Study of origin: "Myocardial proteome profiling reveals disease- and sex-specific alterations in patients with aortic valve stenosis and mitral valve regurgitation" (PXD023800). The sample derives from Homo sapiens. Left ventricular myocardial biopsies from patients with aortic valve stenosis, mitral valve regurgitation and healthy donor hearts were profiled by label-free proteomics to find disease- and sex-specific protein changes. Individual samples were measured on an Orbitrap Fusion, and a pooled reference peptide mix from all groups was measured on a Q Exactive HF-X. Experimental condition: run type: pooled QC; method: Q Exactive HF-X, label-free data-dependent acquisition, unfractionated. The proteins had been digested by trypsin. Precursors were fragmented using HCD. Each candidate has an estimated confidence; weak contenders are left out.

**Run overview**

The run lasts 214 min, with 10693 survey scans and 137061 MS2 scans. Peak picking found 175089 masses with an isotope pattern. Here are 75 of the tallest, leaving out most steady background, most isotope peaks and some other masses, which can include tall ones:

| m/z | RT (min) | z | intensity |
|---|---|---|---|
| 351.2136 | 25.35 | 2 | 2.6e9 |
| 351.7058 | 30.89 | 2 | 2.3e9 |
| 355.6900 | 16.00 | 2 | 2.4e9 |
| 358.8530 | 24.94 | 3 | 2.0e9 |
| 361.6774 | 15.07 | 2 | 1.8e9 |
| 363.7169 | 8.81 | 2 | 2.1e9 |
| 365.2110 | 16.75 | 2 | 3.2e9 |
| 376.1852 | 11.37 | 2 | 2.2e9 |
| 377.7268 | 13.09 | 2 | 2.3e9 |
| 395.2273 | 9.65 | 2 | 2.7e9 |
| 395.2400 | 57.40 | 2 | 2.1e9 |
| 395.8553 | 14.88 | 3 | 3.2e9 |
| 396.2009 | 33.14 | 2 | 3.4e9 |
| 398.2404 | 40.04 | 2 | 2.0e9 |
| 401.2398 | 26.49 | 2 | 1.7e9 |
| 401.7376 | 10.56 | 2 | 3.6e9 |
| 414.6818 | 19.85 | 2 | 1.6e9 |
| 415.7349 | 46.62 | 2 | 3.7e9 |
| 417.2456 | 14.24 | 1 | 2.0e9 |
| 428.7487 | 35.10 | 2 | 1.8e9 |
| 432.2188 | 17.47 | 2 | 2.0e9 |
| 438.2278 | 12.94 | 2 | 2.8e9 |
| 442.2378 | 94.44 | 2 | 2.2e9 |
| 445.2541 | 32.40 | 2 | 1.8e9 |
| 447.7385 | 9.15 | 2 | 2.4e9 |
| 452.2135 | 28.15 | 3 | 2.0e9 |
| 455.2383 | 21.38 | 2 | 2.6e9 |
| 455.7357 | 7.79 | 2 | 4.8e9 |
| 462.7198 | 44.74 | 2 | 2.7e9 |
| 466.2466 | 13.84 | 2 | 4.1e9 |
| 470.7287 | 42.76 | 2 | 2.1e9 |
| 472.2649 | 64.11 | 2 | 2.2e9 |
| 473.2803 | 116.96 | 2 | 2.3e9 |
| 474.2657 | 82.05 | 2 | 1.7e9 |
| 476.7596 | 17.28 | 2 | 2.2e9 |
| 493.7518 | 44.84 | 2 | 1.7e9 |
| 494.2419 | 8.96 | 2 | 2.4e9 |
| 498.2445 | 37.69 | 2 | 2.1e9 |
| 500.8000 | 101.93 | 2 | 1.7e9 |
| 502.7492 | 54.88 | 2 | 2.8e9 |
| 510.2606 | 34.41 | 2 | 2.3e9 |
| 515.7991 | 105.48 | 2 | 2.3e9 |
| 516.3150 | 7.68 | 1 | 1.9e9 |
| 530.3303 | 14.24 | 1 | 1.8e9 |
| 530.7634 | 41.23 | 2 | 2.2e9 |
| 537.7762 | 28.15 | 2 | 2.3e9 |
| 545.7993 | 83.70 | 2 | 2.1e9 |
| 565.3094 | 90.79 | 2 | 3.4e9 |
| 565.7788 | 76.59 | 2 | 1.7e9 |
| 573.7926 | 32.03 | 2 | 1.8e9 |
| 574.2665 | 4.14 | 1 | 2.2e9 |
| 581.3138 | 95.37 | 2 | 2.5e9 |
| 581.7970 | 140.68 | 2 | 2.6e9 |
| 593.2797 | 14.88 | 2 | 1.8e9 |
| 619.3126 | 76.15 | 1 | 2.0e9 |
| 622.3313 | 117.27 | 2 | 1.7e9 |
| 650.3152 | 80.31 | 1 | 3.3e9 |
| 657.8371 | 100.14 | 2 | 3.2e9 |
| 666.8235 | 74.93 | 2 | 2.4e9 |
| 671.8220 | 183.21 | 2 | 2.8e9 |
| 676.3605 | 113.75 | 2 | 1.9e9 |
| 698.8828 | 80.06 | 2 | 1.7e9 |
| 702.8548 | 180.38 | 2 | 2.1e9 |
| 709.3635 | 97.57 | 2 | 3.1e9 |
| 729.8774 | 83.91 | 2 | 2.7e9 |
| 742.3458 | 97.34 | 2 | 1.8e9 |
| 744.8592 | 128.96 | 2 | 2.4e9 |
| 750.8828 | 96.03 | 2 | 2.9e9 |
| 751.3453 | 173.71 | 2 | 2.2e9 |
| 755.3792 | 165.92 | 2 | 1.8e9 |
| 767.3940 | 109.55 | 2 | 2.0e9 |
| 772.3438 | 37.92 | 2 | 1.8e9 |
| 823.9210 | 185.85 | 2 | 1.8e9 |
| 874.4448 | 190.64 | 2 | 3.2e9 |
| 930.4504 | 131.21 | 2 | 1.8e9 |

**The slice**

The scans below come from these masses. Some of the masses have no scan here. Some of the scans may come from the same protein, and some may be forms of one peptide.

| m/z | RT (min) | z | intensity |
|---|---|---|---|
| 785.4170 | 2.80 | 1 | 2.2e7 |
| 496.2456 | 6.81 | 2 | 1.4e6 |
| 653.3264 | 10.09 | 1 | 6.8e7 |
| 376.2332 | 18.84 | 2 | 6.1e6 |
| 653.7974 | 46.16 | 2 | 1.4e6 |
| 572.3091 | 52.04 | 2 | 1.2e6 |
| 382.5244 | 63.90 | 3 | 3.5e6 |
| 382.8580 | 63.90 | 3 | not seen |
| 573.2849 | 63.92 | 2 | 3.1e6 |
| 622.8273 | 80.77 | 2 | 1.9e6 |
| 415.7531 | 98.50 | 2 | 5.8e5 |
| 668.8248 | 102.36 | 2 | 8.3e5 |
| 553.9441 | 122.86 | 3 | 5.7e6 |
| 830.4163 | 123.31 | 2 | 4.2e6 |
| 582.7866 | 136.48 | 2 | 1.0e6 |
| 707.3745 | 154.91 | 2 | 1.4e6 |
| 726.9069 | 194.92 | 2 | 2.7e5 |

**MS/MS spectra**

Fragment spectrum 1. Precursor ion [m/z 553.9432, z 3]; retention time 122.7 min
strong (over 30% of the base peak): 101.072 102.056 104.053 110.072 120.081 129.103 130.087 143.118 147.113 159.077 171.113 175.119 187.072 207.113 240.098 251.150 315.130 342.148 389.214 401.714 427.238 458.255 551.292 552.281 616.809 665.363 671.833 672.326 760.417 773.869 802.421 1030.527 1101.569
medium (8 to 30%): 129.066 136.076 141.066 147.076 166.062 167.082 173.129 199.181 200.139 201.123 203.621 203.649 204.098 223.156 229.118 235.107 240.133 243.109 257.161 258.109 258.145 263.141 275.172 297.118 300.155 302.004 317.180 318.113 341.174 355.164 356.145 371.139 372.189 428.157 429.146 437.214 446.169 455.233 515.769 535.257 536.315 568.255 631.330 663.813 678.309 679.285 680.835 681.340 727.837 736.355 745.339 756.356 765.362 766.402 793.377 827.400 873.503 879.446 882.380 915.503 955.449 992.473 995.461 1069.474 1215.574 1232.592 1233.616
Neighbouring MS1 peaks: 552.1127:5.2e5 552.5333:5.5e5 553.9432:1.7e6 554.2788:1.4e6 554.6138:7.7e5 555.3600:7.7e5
Call: LGEQMADLHLYNQK
Confidence in the match: 0.99
Alternative assignments: none close
Ions assigned: 101.072 (imm. Q), 102.056 (imm. E), 104.053 (imm. M), 110.072 (imm. H), 129.103 (y1-18), 130.087 (y1-17), 136.076 (imm. Y), 143.118 (a2), 147.113 (y1), 159.077 (GE-28 internal), 171.113 (b2), 187.072 (GE internal), 201.123 (DL-28 internal), 223.156 (LH-28 internal), 229.118 (DL internal), 240.098 (EQ-18 internal), 243.109 (NQ internal), 251.150 (LH internal), 257.161 (y2-18), 258.109 (EQ internal), 258.145 (y2-17), 275.172 (y2), 297.118 (GEQ-18 internal), 300.155 (b3), 315.130 (GEQ internal), 318.113 (MAD internal), 372.189 (y3-17), 389.214 (y3), 401.714 (y6(2+)), 437.214 (ADLH internal), 446.169 (GEQM internal), 458.255 (y7(2+)), 515.769 (y8(2+)), 551.292 (y9(2+)), 552.281 (y4), 616.809 (y10(2+)), 665.363 (y5), 671.833 (y11-18(2+)), 672.326 (y11-17(2+)), 680.835 (y11(2+)), 681.340 (y11(2+) iso1), 736.355 (y12-18(2+)), 765.362 (y13-17(2+)), 773.869 (y13(2+)), 802.421 (y6), 915.503 (y7), 995.461 (b9), 1030.527 (y8), 1101.569 (y9), 1215.574 (y10-17)

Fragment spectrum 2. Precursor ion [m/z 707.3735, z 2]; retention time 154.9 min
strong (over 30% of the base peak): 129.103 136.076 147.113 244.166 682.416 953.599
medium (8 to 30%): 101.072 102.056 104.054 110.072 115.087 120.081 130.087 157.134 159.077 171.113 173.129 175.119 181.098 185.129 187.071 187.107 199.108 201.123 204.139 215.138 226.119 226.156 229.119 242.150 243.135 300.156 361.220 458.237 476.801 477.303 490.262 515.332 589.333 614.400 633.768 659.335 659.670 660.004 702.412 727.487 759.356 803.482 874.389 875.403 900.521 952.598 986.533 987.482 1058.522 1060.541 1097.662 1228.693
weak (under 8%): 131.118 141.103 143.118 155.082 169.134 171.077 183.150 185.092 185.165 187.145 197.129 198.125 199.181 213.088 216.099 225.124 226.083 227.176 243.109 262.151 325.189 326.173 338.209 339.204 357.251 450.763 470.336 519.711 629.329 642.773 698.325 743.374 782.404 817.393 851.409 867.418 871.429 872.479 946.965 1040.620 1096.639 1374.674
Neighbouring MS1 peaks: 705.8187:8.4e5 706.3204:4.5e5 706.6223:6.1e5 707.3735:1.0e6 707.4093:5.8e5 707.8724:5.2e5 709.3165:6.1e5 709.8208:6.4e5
Call: GELQNW[Trp->Kynurenin]PDLLPK
Confidence in the match: 0.90
Alternative assignments: none close
Ions assigned: 101.072 (imm. Q), 102.056 (imm. E), 129.103 (y1-18), 130.087 (y1-17), 147.113 (y1), 159.077 (a2), 187.071 (b2), 226.156 (y2-18), 244.166 (y2), 300.156 (b3), 357.251 (y3), 470.336 (y4), 682.416 (y6), 986.533 (y8)

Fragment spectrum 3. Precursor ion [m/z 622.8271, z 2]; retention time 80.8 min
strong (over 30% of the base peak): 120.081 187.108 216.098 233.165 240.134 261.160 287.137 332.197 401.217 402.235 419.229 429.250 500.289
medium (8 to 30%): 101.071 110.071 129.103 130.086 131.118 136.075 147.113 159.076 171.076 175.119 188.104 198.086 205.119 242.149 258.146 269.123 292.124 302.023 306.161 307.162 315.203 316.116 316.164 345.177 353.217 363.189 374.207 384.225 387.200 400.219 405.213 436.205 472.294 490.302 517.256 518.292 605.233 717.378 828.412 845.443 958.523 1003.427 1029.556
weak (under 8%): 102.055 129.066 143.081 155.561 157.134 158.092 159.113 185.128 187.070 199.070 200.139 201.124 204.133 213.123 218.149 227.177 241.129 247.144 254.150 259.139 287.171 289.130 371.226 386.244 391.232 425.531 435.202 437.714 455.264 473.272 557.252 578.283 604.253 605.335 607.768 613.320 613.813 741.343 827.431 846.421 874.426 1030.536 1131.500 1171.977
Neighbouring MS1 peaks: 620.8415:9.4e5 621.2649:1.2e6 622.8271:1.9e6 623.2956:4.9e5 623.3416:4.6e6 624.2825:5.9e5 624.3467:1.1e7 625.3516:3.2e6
Call: NTALQSLDPSAK
Confidence in the match: 0.99
Alternative assignments: none close
Ions assigned: 101.071 (imm. Q), 129.103 (y1-18), 130.086 (y1-17), 147.113 (y1), 188.104 (a2), 198.086 (b2-18), 199.070 (b2-17), 200.139 (y2-18), 201.124 (y2-17), 216.098 (b2), 218.149 (y2), 259.139 (a3), 269.123 (b3-18), 287.137 (b3), 287.171 (y3-18), 307.162 (y6-17(2+)), 384.225 (y4-18), 400.219 (b4), 402.235 (y4), 517.256 (y5), 613.320 (y6-17), 717.378 (y7), 827.431 (y8-18), 828.412 (y8-17), 845.443 (y8), 958.523 (y9), 1029.556 (y10)

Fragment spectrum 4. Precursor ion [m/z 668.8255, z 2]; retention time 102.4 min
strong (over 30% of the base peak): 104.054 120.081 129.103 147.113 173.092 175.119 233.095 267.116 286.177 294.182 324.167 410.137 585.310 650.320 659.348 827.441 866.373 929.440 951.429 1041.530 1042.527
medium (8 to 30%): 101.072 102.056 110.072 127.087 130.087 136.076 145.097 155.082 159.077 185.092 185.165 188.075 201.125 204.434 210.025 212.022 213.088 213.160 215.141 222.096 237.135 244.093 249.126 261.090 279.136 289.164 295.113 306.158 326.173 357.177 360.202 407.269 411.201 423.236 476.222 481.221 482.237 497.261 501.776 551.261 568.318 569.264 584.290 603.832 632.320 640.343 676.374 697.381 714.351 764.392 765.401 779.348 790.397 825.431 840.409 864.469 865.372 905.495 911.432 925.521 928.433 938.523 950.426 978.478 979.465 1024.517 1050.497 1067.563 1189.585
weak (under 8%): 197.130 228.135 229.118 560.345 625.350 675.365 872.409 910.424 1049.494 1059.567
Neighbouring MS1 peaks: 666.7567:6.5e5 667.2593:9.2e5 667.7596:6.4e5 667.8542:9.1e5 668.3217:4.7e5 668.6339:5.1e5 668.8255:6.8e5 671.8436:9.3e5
Call: MYDVLEPQQGR isolated at M+1
Confidence in the match: 0.99
Alternative assignments: none close
Ions assigned: 101.072 (imm. Q), 102.056 (imm. E), 104.054 (imm. M), 136.076 (imm. Y), 175.119 (y1), 267.116 (a2), 295.113 (b2), 360.202 (y3), 410.137 (b3), 585.310 (y5), 714.351 (y6), 827.441 (y7), 1024.517 (y9-17), 1041.530 (y9), 1042.527 (y9 iso1)

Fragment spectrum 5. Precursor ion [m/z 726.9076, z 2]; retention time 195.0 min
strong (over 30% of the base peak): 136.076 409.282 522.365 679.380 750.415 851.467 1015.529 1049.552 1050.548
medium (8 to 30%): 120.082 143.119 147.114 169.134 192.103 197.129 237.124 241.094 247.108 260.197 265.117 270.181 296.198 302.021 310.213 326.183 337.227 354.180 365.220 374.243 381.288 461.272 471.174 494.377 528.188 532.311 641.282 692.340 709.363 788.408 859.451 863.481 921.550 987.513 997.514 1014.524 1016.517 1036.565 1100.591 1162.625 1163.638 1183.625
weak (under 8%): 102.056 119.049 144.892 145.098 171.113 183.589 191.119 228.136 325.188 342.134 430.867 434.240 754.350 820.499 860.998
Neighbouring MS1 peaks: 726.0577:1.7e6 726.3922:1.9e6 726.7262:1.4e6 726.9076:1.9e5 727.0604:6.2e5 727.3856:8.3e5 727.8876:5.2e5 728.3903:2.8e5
Call: GLVFDTLYGNLLK
Confidence in the match: 0.65
Alternative assignments: something else (confidence 0.35)
Ions assigned: 120.082 (imm. F), 136.076 (imm. Y), 143.119 (a2), 147.114 (y1), 171.113 (b2), 260.197 (y2), 270.181 (b3), 461.272 (y8(2+)), 820.499 (y7), 921.550 (y8), 1036.565 (y9), 1183.625 (y10)
Probable co-eluting peptide: IPVVLPEDEGIYTAFASNIK, 3+, precursor 726.06. Ions: 310.213 (b3), 409.282 (b4), 522.365 (b5), 532.311 (y5), 679.380 (y6), 750.415 (y7), 851.467 (y8), 1014.524 (y9), 1049.552 (b10)

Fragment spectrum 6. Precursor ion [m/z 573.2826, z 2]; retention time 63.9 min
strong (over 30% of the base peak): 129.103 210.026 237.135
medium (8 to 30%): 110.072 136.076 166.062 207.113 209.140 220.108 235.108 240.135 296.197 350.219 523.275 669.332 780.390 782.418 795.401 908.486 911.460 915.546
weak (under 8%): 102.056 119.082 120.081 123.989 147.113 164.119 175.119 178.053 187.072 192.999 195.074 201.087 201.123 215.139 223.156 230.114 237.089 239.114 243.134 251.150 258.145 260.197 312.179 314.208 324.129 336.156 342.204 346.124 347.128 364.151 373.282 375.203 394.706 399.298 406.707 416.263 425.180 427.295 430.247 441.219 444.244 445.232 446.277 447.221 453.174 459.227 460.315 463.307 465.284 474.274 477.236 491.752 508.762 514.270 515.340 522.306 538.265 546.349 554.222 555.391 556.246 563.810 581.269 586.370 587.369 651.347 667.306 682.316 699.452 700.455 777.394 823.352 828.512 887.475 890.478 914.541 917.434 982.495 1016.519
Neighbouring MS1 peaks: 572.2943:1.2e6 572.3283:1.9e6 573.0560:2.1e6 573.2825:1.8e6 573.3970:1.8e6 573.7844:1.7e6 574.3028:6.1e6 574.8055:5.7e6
Call: YAELLDEHR
Confidence in the match: 0.99
Alternative assignments: none close
Ions assigned: 102.056 (imm. E), 110.072 (imm. H), 136.076 (imm. Y), 175.119 (y1), 207.113 (a2), 235.108 (b2), 312.179 (y2), 336.156 (a3), 342.204 (LLD internal), 364.151 (b3), 441.219 (y3), 459.227 (b4-18), 477.236 (b4), 491.752 (y8(2+)), 556.246 (y4), 669.332 (y5), 782.418 (y6), 911.460 (y7), 982.495 (y8)
Probable co-eluting peptide: TQSQLAVQIR, 2+, precursor 572.33. Ions: 230.114 (b2), 416.263 (y3), 586.370 (y5), 699.452 (y6), 914.541 (y8)

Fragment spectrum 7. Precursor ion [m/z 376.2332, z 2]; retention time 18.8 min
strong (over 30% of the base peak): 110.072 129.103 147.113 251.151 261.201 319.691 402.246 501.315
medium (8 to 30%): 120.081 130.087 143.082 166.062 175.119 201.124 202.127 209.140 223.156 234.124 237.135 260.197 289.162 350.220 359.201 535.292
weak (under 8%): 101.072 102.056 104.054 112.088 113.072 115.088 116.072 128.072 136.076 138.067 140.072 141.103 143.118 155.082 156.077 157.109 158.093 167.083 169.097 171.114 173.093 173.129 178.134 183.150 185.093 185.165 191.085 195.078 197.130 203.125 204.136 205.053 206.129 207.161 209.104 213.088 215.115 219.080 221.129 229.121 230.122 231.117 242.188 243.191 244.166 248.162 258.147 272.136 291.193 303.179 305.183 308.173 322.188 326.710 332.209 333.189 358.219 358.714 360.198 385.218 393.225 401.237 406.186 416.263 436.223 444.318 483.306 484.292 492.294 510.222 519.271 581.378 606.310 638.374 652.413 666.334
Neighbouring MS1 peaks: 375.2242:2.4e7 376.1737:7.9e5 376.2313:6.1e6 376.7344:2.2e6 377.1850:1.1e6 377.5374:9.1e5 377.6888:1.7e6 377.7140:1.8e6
Call: IHVLGGR
Confidence in the match: 0.50
Alternative assignments: LHVLGGR (confidence 0.50)
Ions assigned, taking the likeliest candidate: 110.072 (imm. H), 112.088 (imm. R-17), 143.118 (LG-28 internal), 157.109 (y1-18), 158.093 (y1-17), 171.114 (LG internal), 175.119 (y1), 209.140 (HV-28 internal), 215.115 (y2-17), 223.156 (a2), 237.135 (HV internal), 251.151 (b2), 272.136 (y3-17), 289.162 (y3), 319.691 (y6(2+)), 332.209 (b3-18), 350.220 (b3), 385.218 (y4-17), 402.246 (y4), 484.292 (y5-17), 501.315 (y5), 638.374 (y6)

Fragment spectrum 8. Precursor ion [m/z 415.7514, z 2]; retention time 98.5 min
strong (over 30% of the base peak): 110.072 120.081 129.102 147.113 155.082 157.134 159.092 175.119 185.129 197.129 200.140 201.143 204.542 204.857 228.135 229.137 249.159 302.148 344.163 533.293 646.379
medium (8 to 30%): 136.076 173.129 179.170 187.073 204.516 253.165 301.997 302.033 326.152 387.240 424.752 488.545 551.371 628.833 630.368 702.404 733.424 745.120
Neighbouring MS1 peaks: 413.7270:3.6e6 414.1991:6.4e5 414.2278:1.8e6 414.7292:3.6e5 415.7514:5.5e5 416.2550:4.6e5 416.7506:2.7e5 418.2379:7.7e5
Call: no confident match

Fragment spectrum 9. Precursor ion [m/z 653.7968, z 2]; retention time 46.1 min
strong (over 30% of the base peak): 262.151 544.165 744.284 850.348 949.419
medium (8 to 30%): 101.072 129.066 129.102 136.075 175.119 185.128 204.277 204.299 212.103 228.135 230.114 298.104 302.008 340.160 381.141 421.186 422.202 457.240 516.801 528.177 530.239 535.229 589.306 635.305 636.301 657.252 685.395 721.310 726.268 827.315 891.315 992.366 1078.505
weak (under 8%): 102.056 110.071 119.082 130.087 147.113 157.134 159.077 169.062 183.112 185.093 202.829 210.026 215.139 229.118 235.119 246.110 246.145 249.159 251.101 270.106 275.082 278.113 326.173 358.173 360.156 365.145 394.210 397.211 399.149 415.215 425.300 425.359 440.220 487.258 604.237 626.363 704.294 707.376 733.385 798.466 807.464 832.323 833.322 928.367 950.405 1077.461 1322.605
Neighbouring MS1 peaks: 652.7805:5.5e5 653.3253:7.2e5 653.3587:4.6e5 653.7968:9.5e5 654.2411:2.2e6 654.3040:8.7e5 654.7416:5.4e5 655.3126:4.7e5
Call: GATQVEWNC[Carbamidomethyl]NK
Confidence in the match: 0.99
Alternative assignments: none close
Ions assigned: 101.072 (a2), 102.056 (imm. E), 129.066 (b2), 129.102 (y1-18), 130.087 (y1-17), 147.113 (y1), 212.103 (b3-18), 230.114 (b3), 340.160 (b4-18), 358.173 (b4), 421.186 (y3), 440.220 (b5-17), 457.240 (b5), 530.239 (y8-18(2+)), 535.229 (y4), 721.310 (y5), 833.322 (y6-17), 850.348 (y6), 949.419 (y7), 1077.461 (y8)

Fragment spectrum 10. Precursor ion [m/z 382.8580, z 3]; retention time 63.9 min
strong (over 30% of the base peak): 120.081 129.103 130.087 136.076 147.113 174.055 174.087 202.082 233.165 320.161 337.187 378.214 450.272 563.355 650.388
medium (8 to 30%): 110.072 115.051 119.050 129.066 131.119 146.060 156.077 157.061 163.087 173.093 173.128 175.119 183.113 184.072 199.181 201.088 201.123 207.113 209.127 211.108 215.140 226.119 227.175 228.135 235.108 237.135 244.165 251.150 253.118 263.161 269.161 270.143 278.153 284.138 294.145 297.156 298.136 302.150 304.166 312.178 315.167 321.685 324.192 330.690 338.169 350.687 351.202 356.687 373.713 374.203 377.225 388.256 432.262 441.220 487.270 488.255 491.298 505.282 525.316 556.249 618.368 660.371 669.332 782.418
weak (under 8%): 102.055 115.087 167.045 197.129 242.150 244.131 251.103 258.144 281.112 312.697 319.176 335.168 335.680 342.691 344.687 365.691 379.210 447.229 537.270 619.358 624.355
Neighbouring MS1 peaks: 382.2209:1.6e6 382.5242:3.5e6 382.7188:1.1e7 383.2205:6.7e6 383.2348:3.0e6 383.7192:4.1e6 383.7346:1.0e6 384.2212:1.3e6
Call: YAELLDEHR isolated at M+1
Confidence in the match: 0.90
Alternative assignments: none close
Ions assigned: 102.055 (imm. E), 110.072 (imm. H), 136.076 (imm. Y), 175.119 (y1), 207.113 (a2), 235.108 (b2), 312.178 (y2), 335.168 (y5(2+)), 441.220 (y3), 447.229 (y7-18(2+)), 556.249 (y4), 669.332 (y5), 782.418 (y6)

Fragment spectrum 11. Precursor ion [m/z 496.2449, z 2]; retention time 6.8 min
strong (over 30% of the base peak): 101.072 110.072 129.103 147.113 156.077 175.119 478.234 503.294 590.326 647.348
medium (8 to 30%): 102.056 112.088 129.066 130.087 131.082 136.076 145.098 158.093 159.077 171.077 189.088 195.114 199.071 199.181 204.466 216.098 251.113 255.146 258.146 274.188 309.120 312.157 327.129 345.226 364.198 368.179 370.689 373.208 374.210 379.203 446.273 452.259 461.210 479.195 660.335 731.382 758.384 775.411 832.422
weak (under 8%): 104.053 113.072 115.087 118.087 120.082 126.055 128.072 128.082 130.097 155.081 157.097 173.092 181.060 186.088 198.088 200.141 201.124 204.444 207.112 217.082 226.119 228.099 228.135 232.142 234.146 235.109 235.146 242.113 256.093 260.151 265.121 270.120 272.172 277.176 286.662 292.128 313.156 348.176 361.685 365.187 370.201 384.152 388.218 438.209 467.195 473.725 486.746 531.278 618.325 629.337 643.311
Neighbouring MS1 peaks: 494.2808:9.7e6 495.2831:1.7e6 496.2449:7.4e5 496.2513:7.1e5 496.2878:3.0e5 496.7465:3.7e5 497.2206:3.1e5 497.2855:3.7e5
Call: ESQGSGTAVR
Confidence in the match: 0.99
Alternative assignments: none close
Ions assigned: 101.072 (imm. Q), 102.056 (a1), 112.088 (imm. R-17), 158.093 (y1-17), 175.119 (y1), 189.088 (a2), 199.071 (b2-18), 217.082 (b2), 274.188 (y2), 286.662 (y6-18(2+)), 327.129 (b3-18), 345.226 (y3), 379.203 (y8-18(2+)), 384.152 (b4-18), 446.273 (y4), 503.294 (y5), 590.326 (y6), 629.337 (y7-18), 647.348 (y7), 758.384 (y8-17), 775.411 (y8)

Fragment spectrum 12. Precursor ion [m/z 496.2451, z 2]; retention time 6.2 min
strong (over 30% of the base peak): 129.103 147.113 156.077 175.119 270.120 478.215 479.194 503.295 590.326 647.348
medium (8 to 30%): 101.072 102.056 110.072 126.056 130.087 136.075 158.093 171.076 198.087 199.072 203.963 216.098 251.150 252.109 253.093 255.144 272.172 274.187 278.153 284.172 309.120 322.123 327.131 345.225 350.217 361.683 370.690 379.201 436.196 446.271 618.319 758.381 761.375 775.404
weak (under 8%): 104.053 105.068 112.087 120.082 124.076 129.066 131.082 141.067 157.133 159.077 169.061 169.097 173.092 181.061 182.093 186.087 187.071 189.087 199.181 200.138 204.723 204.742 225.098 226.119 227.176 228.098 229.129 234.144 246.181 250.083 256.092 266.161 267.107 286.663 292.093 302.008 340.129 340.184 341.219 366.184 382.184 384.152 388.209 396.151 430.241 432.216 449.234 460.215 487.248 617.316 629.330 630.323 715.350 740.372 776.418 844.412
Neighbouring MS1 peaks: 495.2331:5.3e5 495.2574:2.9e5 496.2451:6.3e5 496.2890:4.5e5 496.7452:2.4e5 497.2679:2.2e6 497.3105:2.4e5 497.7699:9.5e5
Same precursor as scan 11. The peaks in common include scan 11's y1, y2, y3, y4, y5, y6, y7 and y8.
Call: ESQGSGTAVR
Confidence in the match: 0.99
Alternative assignments: none close
Ions assigned: 101.072 (imm. Q), 102.056 (a1), 112.087 (imm. R-17), 158.093 (y1-17), 175.119 (y1), 189.087 (a2), 199.072 (b2-18), 274.187 (y2), 286.663 (y6-18(2+)), 327.131 (b3-18), 345.225 (y3), 379.201 (y8-18(2+)), 384.152 (b4-18), 388.209 (y8(2+)), 446.271 (y4), 503.295 (y5), 590.326 (y6), 629.330 (y7-18), 630.323 (y7-17), 647.348 (y7), 758.381 (y8-17), 775.404 (y8)

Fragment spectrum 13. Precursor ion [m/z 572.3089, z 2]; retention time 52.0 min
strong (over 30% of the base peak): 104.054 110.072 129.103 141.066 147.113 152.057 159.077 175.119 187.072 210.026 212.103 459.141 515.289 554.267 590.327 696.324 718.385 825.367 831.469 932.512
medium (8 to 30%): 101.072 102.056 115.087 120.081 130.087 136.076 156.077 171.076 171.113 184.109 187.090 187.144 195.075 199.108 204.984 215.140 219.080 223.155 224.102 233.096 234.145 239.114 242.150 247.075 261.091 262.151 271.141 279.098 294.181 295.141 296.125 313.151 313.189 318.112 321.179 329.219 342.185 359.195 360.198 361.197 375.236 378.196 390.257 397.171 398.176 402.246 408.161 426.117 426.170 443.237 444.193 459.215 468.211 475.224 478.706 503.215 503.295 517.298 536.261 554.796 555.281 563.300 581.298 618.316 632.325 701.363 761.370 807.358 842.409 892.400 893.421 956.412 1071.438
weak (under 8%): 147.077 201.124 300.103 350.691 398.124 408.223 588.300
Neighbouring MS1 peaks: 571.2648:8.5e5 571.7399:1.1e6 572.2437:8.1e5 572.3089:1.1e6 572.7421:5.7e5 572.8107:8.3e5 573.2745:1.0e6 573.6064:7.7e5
Call: NPTLQSQLSR
Confidence in the match: 0.99
Alternative assignments: none close
Ions assigned: 101.072 (imm. Q), 175.119 (y1), 184.109 (a2), 195.075 (b2-17), 212.103 (b2), 262.151 (y2), 295.141 (b3-18), 296.125 (b3-17), 313.151 (b3), 350.691 (y6-18(2+)), 375.236 (y3), 408.223 (b4-18), 503.295 (y4), 515.289 (y9(2+)), 563.300 (precursor-18(2+)), 590.327 (y5), 701.363 (y6-17), 718.385 (y6), 831.469 (y7), 932.512 (y8)
Probable co-eluting peptide: ADMEDLM[Oxidation]SSK, 2+, precursor 571.74. Ions: 147.113 (y1), 187.072 (b2), 234.145 (y2), 318.112 (b3), 321.179 (y3), 468.211 (y4), 581.298 (y5), 696.324 (y6), 825.367 (y7), 956.412 (y8), 1071.438 (y9)

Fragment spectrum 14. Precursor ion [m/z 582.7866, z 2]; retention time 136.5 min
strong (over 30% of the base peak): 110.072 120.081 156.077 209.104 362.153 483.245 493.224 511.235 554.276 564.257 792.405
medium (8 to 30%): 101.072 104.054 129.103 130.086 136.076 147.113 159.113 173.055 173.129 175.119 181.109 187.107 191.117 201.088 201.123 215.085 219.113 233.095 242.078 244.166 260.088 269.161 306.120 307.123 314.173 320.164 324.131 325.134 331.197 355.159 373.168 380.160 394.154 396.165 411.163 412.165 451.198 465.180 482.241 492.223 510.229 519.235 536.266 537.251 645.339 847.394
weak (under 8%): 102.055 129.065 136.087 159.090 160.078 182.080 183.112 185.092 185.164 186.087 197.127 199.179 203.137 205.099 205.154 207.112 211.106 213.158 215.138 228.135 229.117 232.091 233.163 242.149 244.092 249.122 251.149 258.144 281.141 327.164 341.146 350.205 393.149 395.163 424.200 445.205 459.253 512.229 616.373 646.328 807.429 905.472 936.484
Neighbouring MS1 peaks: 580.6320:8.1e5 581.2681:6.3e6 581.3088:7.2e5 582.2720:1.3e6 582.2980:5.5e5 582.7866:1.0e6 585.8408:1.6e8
Call: DGSLFWQSPK
Confidence in the match: 0.99
Alternative assignments: none close
Ions assigned: 101.072 (imm. Q), 120.081 (imm. F), 129.103 (y1-18), 130.086 (y1-17), 147.113 (y1), 159.090 (imm. W), 173.055 (b2), 232.091 (a3), 242.078 (b3-18), 244.166 (y2), 260.088 (b3), 314.173 (y3-17), 331.197 (y3), 355.159 (b4-18), 373.168 (b4), 459.253 (y4), 645.339 (y5), 792.405 (y6), 905.472 (y7)

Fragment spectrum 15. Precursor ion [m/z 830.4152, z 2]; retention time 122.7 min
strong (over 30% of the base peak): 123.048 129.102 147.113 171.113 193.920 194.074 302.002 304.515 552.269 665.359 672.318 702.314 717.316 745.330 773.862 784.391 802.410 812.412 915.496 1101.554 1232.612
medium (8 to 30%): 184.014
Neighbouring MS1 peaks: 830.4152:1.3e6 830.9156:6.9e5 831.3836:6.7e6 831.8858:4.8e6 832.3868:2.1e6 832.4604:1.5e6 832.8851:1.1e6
The same neutral mass as scan 1, in a different charge state and at about the same time. Recurring here: that scan's b2, y1, y4, y5, y6, y7, y9 and y13(2+).
Call: LGEQMADLHLYNQK
Confidence in the match: 0.99
Alternative assignments: none close
Ions assigned: 129.102 (y1-18), 147.113 (y1), 171.113 (b2), 552.269 (y4), 665.359 (y5), 672.318 (y11-17(2+)), 717.316 (a7), 745.330 (b7), 773.862 (y13(2+)), 802.410 (y6), 915.496 (y7), 1101.554 (y9), 1232.612 (y10)

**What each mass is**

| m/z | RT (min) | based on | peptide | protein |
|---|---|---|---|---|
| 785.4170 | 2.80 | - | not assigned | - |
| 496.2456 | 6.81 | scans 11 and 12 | ESQGSGTAVR | SPHKAP |
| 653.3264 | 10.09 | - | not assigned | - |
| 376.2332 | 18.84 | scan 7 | IHVLGGR (I or L uncertain) | HINT1 (or a close relative) |
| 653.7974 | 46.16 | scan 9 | GATQVEWNC[Carbamidomethyl]NK | SPHKAP |
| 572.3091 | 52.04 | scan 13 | NPTLQSQLSR | SPHKAP |
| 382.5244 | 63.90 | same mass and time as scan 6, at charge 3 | YAELLDEHR | TXLNB |
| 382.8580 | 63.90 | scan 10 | YAELLDEHR isolated at M+1 | TXLNB |
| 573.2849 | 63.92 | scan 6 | YAELLDEHR | TXLNB |
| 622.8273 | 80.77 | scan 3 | NTALQSLDPSAK | SPHKAP |
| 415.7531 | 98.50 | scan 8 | not assigned | - |
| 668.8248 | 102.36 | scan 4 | MYDVLEPQQGR isolated at M+1 | SPHKAP |
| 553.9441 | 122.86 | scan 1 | LGEQMADLHLYNQK | FN3K |
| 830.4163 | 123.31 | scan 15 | LGEQMADLHLYNQK | FN3K |
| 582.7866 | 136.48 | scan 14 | DGSLFWQSPK | UBA6 |
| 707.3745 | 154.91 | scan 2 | GELQNW[Trp->Kynurenin]PDLLPK | TNPO1 |
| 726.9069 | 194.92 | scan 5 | GLVFDTLYGNLLK (uncertain) | NT5C2, if the peptide is right |

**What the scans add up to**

- Scans 3, 4, 9, 11, 12 and 13: 5 peptides of A-kinase anchor protein SPHKAP (SPHKAP, Q2M3C7). These scans cover residues 18-28, 251-261, 293-304, 807-816 and 984-993 of its 1700 residues.